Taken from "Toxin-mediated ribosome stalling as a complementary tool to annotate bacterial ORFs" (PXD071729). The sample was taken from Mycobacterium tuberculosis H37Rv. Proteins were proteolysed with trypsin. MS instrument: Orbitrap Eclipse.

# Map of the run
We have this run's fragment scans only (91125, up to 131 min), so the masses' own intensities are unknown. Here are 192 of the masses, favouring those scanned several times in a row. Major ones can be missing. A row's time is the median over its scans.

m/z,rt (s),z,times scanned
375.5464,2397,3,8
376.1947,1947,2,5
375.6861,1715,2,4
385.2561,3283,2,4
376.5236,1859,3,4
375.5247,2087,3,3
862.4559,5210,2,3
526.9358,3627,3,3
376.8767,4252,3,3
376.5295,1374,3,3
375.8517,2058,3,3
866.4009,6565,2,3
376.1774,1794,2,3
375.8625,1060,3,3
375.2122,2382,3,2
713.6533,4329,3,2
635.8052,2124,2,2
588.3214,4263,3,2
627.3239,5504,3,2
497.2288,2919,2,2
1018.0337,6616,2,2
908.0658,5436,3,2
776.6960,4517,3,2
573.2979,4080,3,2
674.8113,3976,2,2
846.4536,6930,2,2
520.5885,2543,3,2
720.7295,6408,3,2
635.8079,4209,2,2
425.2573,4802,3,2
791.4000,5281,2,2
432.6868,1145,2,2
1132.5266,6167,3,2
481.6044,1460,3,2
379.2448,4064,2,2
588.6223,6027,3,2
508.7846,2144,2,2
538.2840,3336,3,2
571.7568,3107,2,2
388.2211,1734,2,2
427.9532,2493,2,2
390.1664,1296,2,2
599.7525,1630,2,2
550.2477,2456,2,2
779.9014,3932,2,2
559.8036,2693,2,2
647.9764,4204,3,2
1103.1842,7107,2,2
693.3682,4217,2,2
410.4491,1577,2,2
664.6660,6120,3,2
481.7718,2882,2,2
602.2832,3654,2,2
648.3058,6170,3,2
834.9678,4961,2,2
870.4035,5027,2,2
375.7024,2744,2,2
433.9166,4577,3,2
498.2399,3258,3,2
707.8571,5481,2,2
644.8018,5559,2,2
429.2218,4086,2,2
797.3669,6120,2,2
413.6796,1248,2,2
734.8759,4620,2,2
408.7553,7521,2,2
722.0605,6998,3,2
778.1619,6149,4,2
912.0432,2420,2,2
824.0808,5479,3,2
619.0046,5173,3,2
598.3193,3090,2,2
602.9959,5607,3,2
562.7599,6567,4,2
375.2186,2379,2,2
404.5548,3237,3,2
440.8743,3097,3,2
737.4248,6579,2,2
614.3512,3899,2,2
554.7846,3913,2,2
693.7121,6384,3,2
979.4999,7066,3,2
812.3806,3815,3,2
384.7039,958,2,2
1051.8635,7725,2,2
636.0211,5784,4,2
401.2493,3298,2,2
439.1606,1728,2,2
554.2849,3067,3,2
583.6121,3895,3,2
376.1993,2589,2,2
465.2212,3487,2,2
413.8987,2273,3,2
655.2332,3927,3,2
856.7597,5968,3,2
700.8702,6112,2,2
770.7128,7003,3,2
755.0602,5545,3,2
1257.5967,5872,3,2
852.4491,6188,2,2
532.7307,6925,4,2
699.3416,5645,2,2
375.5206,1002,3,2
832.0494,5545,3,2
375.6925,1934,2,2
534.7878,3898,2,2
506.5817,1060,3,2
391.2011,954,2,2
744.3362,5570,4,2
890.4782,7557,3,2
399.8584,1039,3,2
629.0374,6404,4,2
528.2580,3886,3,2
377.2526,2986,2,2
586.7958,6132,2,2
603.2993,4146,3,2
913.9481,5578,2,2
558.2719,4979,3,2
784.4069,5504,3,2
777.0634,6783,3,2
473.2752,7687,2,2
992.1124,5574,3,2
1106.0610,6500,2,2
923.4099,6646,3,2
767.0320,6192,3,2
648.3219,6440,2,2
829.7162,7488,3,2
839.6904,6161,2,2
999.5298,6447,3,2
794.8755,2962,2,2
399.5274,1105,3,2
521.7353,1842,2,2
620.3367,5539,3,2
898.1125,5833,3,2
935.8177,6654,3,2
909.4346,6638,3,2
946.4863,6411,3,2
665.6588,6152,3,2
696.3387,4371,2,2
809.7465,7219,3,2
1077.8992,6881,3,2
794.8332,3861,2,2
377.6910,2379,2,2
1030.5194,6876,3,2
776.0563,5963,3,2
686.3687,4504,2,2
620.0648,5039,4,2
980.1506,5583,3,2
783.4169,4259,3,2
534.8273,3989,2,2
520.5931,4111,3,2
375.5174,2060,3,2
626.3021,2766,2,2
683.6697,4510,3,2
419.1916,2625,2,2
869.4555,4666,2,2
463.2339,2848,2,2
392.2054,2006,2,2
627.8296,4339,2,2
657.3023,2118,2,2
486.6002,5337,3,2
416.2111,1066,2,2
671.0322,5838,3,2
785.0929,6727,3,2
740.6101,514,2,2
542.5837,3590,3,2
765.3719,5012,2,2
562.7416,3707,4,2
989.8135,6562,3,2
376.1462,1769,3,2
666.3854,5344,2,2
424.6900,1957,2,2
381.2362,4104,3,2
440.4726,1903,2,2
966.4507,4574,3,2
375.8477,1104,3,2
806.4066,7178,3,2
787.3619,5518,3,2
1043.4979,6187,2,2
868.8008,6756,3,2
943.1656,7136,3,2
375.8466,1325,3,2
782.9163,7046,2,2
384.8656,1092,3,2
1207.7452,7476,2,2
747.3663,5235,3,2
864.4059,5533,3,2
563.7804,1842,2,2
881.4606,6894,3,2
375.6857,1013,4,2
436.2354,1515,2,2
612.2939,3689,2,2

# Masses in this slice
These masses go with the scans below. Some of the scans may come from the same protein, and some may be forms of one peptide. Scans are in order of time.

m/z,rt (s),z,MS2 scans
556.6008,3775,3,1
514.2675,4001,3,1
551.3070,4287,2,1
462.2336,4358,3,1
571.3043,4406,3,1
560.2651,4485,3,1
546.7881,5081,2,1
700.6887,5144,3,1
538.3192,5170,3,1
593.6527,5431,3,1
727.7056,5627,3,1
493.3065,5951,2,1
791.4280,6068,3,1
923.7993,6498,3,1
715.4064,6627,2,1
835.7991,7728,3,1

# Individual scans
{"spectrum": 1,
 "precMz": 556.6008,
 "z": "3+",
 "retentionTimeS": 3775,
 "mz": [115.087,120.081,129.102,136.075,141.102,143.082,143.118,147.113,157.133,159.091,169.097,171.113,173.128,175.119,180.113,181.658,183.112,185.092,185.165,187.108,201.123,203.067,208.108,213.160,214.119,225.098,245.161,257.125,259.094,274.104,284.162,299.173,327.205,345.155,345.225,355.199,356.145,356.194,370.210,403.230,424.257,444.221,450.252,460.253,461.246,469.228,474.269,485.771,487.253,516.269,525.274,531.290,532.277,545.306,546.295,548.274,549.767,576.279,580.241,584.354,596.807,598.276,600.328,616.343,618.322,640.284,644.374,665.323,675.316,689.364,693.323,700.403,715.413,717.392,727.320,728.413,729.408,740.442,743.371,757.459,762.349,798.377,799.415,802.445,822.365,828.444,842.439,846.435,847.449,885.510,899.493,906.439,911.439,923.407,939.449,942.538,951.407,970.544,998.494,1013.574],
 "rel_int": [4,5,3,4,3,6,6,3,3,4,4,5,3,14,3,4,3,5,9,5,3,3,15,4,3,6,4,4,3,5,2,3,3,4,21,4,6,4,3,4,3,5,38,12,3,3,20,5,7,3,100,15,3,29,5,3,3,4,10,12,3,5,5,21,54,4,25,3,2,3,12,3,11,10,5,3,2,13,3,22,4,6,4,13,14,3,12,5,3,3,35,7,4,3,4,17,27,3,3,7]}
Possible identities: {"SHPEELEEVSADGLR": "near certain, 99%"}
Fragment annotation:
- y1, 175.119
- b2, 225.098
- SAD internal, 274.104
- y3, 345.225
- PEE internal, 356.145
- y4, 460.253
- PEEL internal, 469.228
- y5, 531.290
- b5, 580.241
- PEELE internal, 598.276
- y6, 618.322
- a6, 665.323
- b6-H2O, 675.316
- b6, 693.323
- y7, 717.392
- PEELEE internal, 727.320
- b7, 822.365
- y8, 846.435
- a8, 923.407
- b8, 951.407
Probably mixed in: AAAPSVAAALDR, 2+, precursor 556.81. Ions: b2 143.082, b3 214.119, y3 403.230, y4 474.269, y5 545.306, y6 616.343, y7 715.413, y8 802.445, y9 899.493

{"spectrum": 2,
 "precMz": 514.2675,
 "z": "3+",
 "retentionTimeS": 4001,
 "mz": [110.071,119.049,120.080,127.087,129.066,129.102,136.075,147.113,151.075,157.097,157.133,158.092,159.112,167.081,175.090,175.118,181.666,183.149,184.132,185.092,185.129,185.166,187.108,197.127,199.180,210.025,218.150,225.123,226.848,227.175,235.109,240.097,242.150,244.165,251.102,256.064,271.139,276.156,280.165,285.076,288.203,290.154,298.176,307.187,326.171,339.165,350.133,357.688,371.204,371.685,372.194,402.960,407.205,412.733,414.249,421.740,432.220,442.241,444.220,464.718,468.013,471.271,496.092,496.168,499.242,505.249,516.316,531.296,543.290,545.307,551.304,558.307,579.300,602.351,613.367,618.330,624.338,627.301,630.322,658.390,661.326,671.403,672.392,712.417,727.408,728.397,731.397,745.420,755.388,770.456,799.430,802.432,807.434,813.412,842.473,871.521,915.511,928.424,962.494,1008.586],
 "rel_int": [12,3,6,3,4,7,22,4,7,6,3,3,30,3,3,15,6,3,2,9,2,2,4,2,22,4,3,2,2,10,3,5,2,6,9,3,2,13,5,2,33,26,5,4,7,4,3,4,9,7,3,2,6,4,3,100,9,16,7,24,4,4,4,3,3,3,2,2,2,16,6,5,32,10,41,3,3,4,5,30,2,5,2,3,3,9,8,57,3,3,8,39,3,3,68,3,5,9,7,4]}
Possible identities: {"RVDAHYADPLDLR": "near certain, 99%"}
Fragment annotation:
- imm H, 110.071
- b2-NH3^2, 120.080
- imm Y, 136.075
- y1-NH3, 158.092
- y1, 175.118
- y2, 288.203
- b5^2, 290.154
- y5^2, 307.187
- DPL internal, 326.171
- YAD internal, 350.133
- b3, 371.204
- b6^2, 371.685
- b7^2, 407.205
- a4, 414.249
- b4, 442.241
- b8^2, 464.718
- y4, 516.316
- a5, 551.304
- b5, 579.300
- y5, 613.367
- b11^2, 627.301
- y6, 728.397
- y7, 799.430
- b8, 928.424
- y8, 962.494
Probably mixed in: SVPSLLQER, 2+, precursor 514.79. Ions: b2 187.108, y3 432.220, y4 545.307, y5 658.390, y6 745.420, y7 842.473

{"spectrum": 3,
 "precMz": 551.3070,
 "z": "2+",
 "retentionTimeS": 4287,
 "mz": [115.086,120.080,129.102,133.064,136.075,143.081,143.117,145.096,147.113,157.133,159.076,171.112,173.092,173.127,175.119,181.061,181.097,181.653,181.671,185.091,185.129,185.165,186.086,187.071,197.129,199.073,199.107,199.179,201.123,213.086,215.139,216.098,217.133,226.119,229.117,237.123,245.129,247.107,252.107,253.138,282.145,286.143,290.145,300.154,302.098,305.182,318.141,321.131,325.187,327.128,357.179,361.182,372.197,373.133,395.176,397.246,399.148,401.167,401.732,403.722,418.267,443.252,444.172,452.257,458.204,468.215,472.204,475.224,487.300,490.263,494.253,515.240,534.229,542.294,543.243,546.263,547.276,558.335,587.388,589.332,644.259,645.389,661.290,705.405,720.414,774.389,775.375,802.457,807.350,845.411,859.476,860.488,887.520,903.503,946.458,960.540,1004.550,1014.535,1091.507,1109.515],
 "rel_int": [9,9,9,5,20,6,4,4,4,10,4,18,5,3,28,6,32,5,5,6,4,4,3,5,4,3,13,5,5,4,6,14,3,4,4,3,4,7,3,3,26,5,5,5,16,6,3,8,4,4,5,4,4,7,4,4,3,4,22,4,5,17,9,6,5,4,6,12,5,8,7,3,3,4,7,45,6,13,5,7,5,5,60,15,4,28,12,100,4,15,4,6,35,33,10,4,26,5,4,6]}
Possible identities: {"PTTPFAQALR": "near certain, 99%"}
Fragment annotation:
- imm F, 120.080
- a2, 171.112
- y1, 175.119
- b2-H2O, 181.097
- b2, 199.107
- b3-H2O, 282.145
- b3, 300.154
- y7^2, 401.732
- y8-H2O^2, 443.252
- y8^2, 452.257
- y4, 487.300
- precursor-H2O^2, 542.294
- y5, 558.335
- y6, 705.405
- y7, 802.457
- y8, 903.503
- y9, 1004.550

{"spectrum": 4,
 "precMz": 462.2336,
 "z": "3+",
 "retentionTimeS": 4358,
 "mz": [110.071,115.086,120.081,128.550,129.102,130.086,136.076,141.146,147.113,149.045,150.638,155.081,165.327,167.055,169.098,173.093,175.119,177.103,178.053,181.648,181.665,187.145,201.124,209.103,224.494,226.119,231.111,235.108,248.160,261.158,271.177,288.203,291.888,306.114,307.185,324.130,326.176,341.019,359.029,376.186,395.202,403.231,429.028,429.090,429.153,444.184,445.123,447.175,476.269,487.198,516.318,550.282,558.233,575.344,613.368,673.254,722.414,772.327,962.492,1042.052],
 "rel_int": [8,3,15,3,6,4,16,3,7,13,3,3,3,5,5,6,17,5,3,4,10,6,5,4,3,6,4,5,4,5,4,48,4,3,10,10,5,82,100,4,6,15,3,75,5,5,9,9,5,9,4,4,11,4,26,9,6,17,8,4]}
Compared with scan 2, the neutral mass is about 156.10 Da lighter. The peaks in common include that scan's y1, y2, y4, y5, y5^2 and y8. Moved by the same mass: that scan's b8 to 772.327 (b7 here).
Possible identities: {"VDAHYADPLDLR": "near certain, 99%"}
Fragment annotation:
- imm H, 110.071
- imm Y, 136.076
- y1, 175.119
- y2-NH3, 271.177
- y2, 288.203
- y5^2, 307.185
- DAH internal, 324.130
- y3, 403.231
- DAHY internal, 487.198
- y4, 516.318
- y9^2, 550.282
- y5, 613.368
- b7, 772.327
- y8, 962.492

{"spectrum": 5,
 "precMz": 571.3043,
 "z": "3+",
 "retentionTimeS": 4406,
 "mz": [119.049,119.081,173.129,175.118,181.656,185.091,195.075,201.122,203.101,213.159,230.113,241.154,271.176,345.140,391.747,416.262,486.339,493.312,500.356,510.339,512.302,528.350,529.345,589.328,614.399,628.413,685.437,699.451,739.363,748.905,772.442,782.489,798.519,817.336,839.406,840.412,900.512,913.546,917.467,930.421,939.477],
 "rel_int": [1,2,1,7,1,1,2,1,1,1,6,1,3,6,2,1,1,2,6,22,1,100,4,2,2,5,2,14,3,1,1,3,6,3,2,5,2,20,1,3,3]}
Possible identities: {"DTGEREELPAQLVVR": "very likely, 90%"}
Fragment annotation:
- y1, 175.118
- y7^2, 391.747
- y4, 486.339
- y5, 614.399
- y6, 685.437
- y7, 782.489
- b7, 817.336
- b8, 930.421
Probably mixed in: TQDVAVLQLR, 2+, precursor 571.83. Ions: b2 230.113, b3 345.140, y3 416.262, y4 529.345, y5 628.413, y6 699.451, y7 798.519, y8 913.546

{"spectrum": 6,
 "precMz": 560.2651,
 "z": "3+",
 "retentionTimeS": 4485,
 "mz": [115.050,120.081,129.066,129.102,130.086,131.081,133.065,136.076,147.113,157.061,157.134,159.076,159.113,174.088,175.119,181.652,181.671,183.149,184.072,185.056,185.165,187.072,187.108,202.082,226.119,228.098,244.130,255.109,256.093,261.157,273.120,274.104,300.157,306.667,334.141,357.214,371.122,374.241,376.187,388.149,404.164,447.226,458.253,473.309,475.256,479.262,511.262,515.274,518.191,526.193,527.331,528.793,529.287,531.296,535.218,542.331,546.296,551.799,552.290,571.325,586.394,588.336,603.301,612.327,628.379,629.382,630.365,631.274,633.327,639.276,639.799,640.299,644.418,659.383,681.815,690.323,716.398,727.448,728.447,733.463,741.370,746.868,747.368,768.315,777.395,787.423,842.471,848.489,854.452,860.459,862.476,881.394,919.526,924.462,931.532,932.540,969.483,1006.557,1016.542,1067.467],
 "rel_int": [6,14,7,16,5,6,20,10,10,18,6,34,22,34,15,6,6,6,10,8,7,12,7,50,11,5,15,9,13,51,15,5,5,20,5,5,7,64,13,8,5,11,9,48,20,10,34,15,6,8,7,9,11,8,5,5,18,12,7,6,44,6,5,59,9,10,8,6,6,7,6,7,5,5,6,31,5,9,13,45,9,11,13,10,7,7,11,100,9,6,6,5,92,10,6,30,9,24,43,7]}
Possible identities: {"DALTGDHDLEPGPWR": "near certain, 99%"}
Fragment annotation:
- a2, 159.076
- y1, 175.119
- b2, 187.072
- b3, 300.157
- y5^2, 306.667
- b8-H2O^2, 404.164
- y3, 458.253
- y4, 515.274
- y5, 612.327
- y11^2, 639.799
- y11^2 isotope, 640.299
- y12-NH3^2, 681.815
- y12^2, 690.323
- y6, 741.370
- y13^2, 746.868
- y7, 854.452
- y8, 969.483
- b10, 1067.467
Probably mixed in: NSADFLVINK, 2+, precursor 560.80. Ions: y1 147.113, b2 202.082, y2 261.157, b3 273.120, y3 374.241, b4 388.149, y4 473.309, b5 535.218, y5 586.394, y6 733.463, b7 747.368, y7 848.489, b8 860.459, y8 919.526, y9 1006.557

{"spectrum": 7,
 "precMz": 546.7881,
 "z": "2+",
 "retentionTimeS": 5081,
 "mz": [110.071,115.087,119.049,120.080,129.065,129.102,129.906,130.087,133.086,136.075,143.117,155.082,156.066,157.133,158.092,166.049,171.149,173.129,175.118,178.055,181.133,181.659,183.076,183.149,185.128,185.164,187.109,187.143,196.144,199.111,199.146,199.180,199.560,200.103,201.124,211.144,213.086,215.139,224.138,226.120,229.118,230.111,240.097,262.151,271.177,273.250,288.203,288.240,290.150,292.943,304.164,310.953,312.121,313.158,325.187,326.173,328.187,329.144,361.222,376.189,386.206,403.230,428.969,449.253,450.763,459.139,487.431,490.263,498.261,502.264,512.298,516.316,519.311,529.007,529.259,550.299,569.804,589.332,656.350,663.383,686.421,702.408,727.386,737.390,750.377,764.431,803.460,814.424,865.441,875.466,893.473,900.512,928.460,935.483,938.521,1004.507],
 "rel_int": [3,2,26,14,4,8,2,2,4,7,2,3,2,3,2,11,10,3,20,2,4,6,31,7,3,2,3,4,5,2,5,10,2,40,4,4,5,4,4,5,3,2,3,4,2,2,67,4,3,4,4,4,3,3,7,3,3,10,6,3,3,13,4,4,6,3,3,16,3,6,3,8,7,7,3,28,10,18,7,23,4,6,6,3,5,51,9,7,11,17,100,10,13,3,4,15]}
Possible identities: {"AQETLFDLR": "near certain, 99%"}
Fragment annotation:
- imm F, 120.080
- y1-NH3, 158.092
- y1, 175.118
- b2-NH3, 183.076
- TL-CO internal, 187.143
- b2, 200.103
- DL-CO internal, 201.124
- TL internal, 215.139
- DL internal, 229.118
- y2-NH3, 271.177
- y2, 288.203
- b3-NH3, 312.121
- b3, 329.144
- LFD internal, 376.189
- y3-NH3, 386.206
- y3, 403.230
- y8-H2O^2, 502.264
- y4, 550.299
- y5, 663.383
- y6, 764.431
- y7-H2O, 875.466
- y7, 893.473
- y8-NH3, 1004.507
Probably mixed in: KVPQVSTPTLVEVSR, 3+, precursor 547.32. Ions: y2 262.151, y3 361.222, y4 490.263, y5 589.332, y7 803.460, y8 900.512

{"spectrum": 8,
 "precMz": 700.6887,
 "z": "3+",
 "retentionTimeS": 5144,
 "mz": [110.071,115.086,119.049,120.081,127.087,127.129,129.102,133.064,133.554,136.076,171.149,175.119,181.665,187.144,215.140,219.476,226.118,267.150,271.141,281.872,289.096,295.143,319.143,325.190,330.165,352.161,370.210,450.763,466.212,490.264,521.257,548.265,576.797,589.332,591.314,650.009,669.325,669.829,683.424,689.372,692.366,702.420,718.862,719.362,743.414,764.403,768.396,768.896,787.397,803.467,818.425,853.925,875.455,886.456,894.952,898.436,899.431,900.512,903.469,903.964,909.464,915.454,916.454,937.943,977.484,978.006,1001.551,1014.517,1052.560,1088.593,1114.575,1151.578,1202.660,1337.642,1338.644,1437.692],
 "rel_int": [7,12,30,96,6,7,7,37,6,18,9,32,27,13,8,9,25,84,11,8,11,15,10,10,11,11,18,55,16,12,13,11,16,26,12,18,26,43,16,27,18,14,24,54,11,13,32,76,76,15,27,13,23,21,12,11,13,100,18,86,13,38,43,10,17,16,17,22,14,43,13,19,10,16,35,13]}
Possible identities: {"FFGNVVVGEHVQPGELSER": "near certain, 99%"}
Fragment annotation:
- imm H, 110.071
- imm F, 120.081
- y1, 175.119
- a2, 267.150
- GNV internal, 271.141
- b2, 295.143
- FGN internal, 319.143
- ELS internal, 330.165
- b3, 352.161
- GNVV internal, 370.210
- b4, 466.212
- y12^2, 669.325
- y13^2, 718.862
- y14^2, 768.396
- y7, 787.397
- y17-NH3^2, 894.952
- y8-NH3, 898.436
- y8-NH3 isotope, 899.431
- y17^2, 903.469
- y8, 915.454
- y8 isotope, 916.454
- y9, 1014.517
- y10, 1151.578
- y12, 1337.642

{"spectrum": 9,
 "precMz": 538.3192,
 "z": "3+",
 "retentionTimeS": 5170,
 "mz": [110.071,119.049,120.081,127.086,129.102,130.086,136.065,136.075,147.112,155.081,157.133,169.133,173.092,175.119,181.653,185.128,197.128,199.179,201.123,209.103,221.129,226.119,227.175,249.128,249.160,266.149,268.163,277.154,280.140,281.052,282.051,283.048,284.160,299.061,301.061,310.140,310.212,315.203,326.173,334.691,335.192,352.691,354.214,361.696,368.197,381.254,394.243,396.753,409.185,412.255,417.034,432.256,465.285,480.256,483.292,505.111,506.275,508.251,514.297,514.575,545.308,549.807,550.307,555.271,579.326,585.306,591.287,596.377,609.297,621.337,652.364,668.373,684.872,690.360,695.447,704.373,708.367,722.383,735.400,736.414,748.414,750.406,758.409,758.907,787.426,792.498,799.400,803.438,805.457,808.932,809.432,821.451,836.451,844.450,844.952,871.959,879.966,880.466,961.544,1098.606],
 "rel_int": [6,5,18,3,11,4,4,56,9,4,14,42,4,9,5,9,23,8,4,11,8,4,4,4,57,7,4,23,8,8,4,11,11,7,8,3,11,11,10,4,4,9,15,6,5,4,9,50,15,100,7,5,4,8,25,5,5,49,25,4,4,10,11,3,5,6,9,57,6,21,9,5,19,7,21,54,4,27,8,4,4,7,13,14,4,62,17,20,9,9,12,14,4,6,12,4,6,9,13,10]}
Possible identities: {"AHAEVITVPVLAPPAK": "near certain, 99%"}
Fragment annotation:
- imm H, 110.071
- y1-H2O, 129.102
- y1-NH3, 130.086
- y1, 147.112
- LA-CO internal, 157.133
- VP-CO internal, 169.133
- LA internal, 185.128
- VP internal, 197.128
- y2-NH3, 201.123
- b2, 209.103
- APP internal, 266.149
- b3, 280.140
- PVL internal, 310.212
- y3, 315.203
- b7-H2O^2, 352.691
- b7^2, 361.696
- y4-H2O, 394.243
- y8^2, 396.753
- b4, 409.185
- y4, 412.255
- a5, 480.256
- y5, 483.292
- b5, 508.251
- y6, 596.377
- b6, 621.337
- y7, 695.447
- b7-H2O, 704.373
- b7, 722.383
- y8, 792.498
- b8-H2O, 803.438
- b8, 821.451
Probably mixed in: YLLAATFGNVHGVYKPGNVK, 4+, precursor 537.80. Ions: b2 277.154, y5 514.297, y7 805.457, y9 961.544, y10 1098.606

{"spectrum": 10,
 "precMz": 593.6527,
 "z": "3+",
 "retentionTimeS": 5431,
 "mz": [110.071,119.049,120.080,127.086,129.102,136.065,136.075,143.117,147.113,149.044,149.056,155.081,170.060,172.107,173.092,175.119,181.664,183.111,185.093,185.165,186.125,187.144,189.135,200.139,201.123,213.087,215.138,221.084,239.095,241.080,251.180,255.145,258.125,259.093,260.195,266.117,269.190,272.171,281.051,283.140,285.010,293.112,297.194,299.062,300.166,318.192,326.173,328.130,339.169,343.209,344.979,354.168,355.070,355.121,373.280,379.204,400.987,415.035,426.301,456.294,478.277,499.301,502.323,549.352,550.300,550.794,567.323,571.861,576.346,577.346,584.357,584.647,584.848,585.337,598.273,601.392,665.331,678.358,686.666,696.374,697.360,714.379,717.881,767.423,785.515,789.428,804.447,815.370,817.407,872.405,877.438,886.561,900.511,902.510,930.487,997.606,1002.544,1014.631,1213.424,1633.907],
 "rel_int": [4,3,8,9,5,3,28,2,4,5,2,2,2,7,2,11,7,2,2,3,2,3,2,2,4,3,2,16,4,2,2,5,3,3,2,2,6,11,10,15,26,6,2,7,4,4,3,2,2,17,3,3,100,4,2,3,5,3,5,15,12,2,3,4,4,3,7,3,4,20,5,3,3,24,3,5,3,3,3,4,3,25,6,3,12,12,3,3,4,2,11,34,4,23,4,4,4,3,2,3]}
Possible identities: {"VVAHAVPDLYEELAPR": "near certain, 99%"}
Fragment annotation:
- imm H, 110.071
- imm Y, 136.075
- y3^2, 172.107
- y1, 175.119
- y2-NH3, 255.145
- y2, 272.171
- PDL internal, 326.173
- y3, 343.209
- y4, 456.294
- b5, 478.277
- a6, 549.352
- y5-H2O, 567.323
- b6, 577.346
- y5, 585.337
- y6-H2O, 696.374
- y6-NH3, 697.360
- y6, 714.379
- b8, 789.428
- y7, 877.438
- b9, 902.510

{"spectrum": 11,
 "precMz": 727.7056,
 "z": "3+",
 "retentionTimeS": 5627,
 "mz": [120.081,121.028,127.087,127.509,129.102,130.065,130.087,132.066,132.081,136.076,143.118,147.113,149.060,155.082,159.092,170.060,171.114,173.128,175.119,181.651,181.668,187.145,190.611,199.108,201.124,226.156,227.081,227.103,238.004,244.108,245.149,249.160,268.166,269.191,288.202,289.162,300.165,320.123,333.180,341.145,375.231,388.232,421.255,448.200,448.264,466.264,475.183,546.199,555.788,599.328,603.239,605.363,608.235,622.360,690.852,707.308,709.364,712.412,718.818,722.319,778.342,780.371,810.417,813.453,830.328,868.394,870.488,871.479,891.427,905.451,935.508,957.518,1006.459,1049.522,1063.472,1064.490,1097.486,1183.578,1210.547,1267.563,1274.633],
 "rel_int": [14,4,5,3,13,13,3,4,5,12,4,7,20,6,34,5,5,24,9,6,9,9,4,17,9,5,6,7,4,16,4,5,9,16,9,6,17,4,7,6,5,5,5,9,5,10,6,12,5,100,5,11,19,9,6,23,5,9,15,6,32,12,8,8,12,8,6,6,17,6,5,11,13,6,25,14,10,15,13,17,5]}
Possible identities: {"GVPTPGLPFDDQSGTIPNVGGR": "very likely, 90%"}
Fragment annotation:
- imm F, 120.081
- a2, 129.102
- y1, 175.119
- a3, 226.156
- PGL internal, 268.166
- y3, 289.162
- y6^2, 300.165
- y4, 388.232
- PTPGL internal, 466.264
- PFDD internal, 475.183
- y6, 599.328
- PFDDQ internal, 603.239
- b7, 622.360
- y7, 712.412
- y15^2, 780.371
- y8, 813.453
- y9, 870.488
- y18-NH3^2, 905.451
- y10, 957.518
- y12-NH3, 1183.578
Probably mixed in: WGFGDLAVC(+57.02)DGEK, 2+, precursor 727.32. Ions: y1 147.113, b2 244.108, y3 333.180, b4 448.200, y5 608.235, y6 707.308, y7 778.342, y8 891.427, y9 1006.459, y10 1063.472, y11 1210.547, y12 1267.563

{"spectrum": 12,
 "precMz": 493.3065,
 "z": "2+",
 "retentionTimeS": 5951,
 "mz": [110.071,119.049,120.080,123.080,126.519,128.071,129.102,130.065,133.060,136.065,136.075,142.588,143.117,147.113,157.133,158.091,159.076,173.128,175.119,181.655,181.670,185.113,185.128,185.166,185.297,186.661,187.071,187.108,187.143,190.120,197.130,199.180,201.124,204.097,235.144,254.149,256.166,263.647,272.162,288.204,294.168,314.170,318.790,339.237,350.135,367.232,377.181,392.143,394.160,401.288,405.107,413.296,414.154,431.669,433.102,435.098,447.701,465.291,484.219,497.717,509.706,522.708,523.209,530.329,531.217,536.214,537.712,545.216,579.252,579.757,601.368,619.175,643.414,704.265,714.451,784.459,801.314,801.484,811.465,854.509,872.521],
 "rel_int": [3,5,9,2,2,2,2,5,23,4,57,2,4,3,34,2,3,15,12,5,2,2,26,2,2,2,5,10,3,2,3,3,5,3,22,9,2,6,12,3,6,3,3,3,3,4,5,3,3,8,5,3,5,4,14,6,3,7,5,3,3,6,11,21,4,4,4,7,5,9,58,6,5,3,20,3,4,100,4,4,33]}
Possible identities: {"LASLAELLR": "near certain, 99%"}
Fragment annotation:
- a2, 157.133
- y1-NH3, 158.091
- AS internal, 159.076
- SL-CO internal, 173.128
- y1, 175.119
- b2, 185.128
- SL internal, 201.124
- b3-H2O, 254.149
- b3, 272.162
- y2, 288.204
- LAE internal, 314.170
- b4-H2O, 367.232
- y3, 401.288
- y4, 530.329
- y5, 601.368
- y6, 714.451
- y7-NH3, 784.459
- y7, 801.484
- y8-H2O, 854.509
- y8, 872.521

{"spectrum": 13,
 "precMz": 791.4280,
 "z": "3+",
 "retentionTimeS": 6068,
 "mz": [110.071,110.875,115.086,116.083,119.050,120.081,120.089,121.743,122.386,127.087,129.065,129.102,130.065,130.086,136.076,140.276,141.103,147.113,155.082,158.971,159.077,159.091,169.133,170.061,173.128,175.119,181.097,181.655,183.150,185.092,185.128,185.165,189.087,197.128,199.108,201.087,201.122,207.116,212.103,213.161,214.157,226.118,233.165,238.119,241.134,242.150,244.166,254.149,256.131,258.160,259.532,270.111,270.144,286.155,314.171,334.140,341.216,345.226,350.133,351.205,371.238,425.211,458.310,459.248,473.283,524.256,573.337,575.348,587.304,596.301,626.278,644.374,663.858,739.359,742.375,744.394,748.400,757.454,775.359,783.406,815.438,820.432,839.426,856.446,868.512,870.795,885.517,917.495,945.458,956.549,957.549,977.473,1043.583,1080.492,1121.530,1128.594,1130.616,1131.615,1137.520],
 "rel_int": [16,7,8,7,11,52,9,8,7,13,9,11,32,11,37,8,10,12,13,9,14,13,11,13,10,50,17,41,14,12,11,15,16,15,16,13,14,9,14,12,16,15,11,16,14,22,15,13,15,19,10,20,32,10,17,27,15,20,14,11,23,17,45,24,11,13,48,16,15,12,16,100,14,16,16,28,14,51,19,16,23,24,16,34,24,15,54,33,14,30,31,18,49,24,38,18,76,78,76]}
Possible identities: {"STVSGETLVGPTLSSAQLADLAVR": "very likely, 90%"}
Fragment annotation:
- y1, 175.119
- b2, 189.087
- GPT-H2O internal, 238.119
- VGP internal, 254.149
- GPT internal, 256.131
- b3-H2O, 270.144
- y3, 345.226
- y4, 458.310
- y5, 573.337
- y6, 644.374
- y7, 757.454
- b9-H2O, 856.446
- y8, 885.517
- y9, 956.549
- y9 isotope, 957.549
- y10, 1043.583
- y11, 1130.616
- y11 isotope, 1131.615

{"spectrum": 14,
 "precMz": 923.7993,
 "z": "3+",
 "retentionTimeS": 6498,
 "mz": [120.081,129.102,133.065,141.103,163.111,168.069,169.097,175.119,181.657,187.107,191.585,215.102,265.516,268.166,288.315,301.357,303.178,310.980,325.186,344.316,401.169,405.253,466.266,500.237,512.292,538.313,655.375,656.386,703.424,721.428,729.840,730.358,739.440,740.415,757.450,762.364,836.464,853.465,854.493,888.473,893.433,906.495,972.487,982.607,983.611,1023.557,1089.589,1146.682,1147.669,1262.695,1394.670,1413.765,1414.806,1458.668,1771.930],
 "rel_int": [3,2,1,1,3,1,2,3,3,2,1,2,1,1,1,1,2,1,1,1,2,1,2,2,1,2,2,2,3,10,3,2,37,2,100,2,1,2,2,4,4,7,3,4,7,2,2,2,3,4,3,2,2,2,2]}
Possible identities: {"DVADVLTATQLALPGGM(+15.99)QPLW(+3.99)GPDQR": "long shot, 35%"}
Fragment annotation:
- y1, 175.119
- a2, 187.107
- b2, 215.102
- y2, 303.178
- b4, 401.169
- b5, 500.237
- y13^2, 729.840
- y6, 762.364
- y8, 972.487
- y13-CH4SO, 1394.670
- y13, 1458.668

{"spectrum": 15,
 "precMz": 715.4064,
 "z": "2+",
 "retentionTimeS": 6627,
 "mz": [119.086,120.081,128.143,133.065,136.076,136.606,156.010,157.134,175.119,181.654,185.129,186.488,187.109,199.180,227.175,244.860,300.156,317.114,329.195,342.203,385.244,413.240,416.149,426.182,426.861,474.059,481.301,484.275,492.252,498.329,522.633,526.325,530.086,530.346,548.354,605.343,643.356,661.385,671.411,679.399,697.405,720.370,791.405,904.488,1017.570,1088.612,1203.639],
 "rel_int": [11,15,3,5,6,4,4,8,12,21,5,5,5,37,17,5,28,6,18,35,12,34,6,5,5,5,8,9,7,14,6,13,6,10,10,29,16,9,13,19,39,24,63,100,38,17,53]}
Possible identities: {"LLDAILADLYGPR": "near certain, 99%"}
Fragment annotation:
- imm Y, 136.076
- AI-CO internal, 157.134
- y1, 175.119
- AI internal, 185.129
- a2, 199.180
- b2, 227.175
- LDA internal, 300.156
- y3, 329.195
- b3, 342.203
- a4, 385.244
- b4, 413.240
- y4, 492.252
- a5, 498.329
- b5, 526.325
- y5, 605.343
- y6, 720.370
- y7, 791.405
- y8, 904.488
- y9, 1017.570
- y10, 1088.612
- y11, 1203.639

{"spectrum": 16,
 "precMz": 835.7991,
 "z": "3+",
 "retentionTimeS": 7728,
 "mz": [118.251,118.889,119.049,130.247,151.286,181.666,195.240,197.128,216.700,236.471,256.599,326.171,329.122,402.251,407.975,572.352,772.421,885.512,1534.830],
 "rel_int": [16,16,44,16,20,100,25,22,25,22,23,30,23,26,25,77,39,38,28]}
Possible identities: {"LDPLPLVISAADWEVLEAGLVQR picked at isotope +1": "toss-up, 60%"}
Fragment annotation:
- b3, 326.171
- y3, 402.251
- y5, 572.352
- y7, 772.421
- y8, 885.512

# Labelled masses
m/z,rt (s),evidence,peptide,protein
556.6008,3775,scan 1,SHPEELEEVSADGLR,Rv2567 (or a close relative)
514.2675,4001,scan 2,RVDAHYADPLDLR,Rv2567 (or a close relative)
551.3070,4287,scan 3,PTTPFAQALR,Rv2567 (or a close relative)
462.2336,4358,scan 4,VDAHYADPLDLR,Rv2567 (or a close relative)
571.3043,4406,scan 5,DTGEREELPAQLVVR,fprA
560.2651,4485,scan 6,DALTGDHDLEPGPWR,Rv2567 (or a close relative)
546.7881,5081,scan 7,AQETLFDLR,Rv2567 (or a close relative)
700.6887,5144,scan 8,FFGNVVVGEHVQPGELSER,fprA
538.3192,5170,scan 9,AHAEVITVPVLAPPAK,Rv2567 (or a close relative)
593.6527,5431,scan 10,VVAHAVPDLYEELAPR,Rv2567 (or a close relative)
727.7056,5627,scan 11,GVPTPGLPFDDQSGTIPNVGGR,fprA
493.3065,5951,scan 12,LASLAELLR,fprA
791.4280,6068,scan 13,STVSGETLVGPTLSSAQLADLAVR,Rv2567 (or a close relative)
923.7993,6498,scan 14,DVADVLTATQLALPGGM(+15.99)QPLW(+3.99)GPDQR (only a guess),"Rv2567 (or a close relative), if the peptide is right"
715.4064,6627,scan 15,LLDAILADLYGPR,Rv2567 (or a close relative)
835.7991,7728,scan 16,LDPLPLVISAADWEVLEAGLVQR picked at isotope +1 (uncertain),"Rv2567 (or a close relative), if the peptide is right"

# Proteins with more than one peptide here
- Scans 1, 2, 3, 4, 6, 7, 9, 10, 13 and 15: 10 peptides of Uncharacterized protein Rv2567 (Rv2567, P9WL97). These scans cover residues 26-34, 96-110, 136-148, 219-244, 316-328, 409-432, 513-528 and 824-838 of its 884 residues. Each could also come from a close relative. Scans 14 and 16 may belong here too.
- Scans 5, 8, 11 and 12: 4 peptides of NADPH-ferredoxin reductase FprA (fprA, P9WIQ3). These scans cover residues 78-96, 306-320, 326-347 and 444-452 of its 456 residues.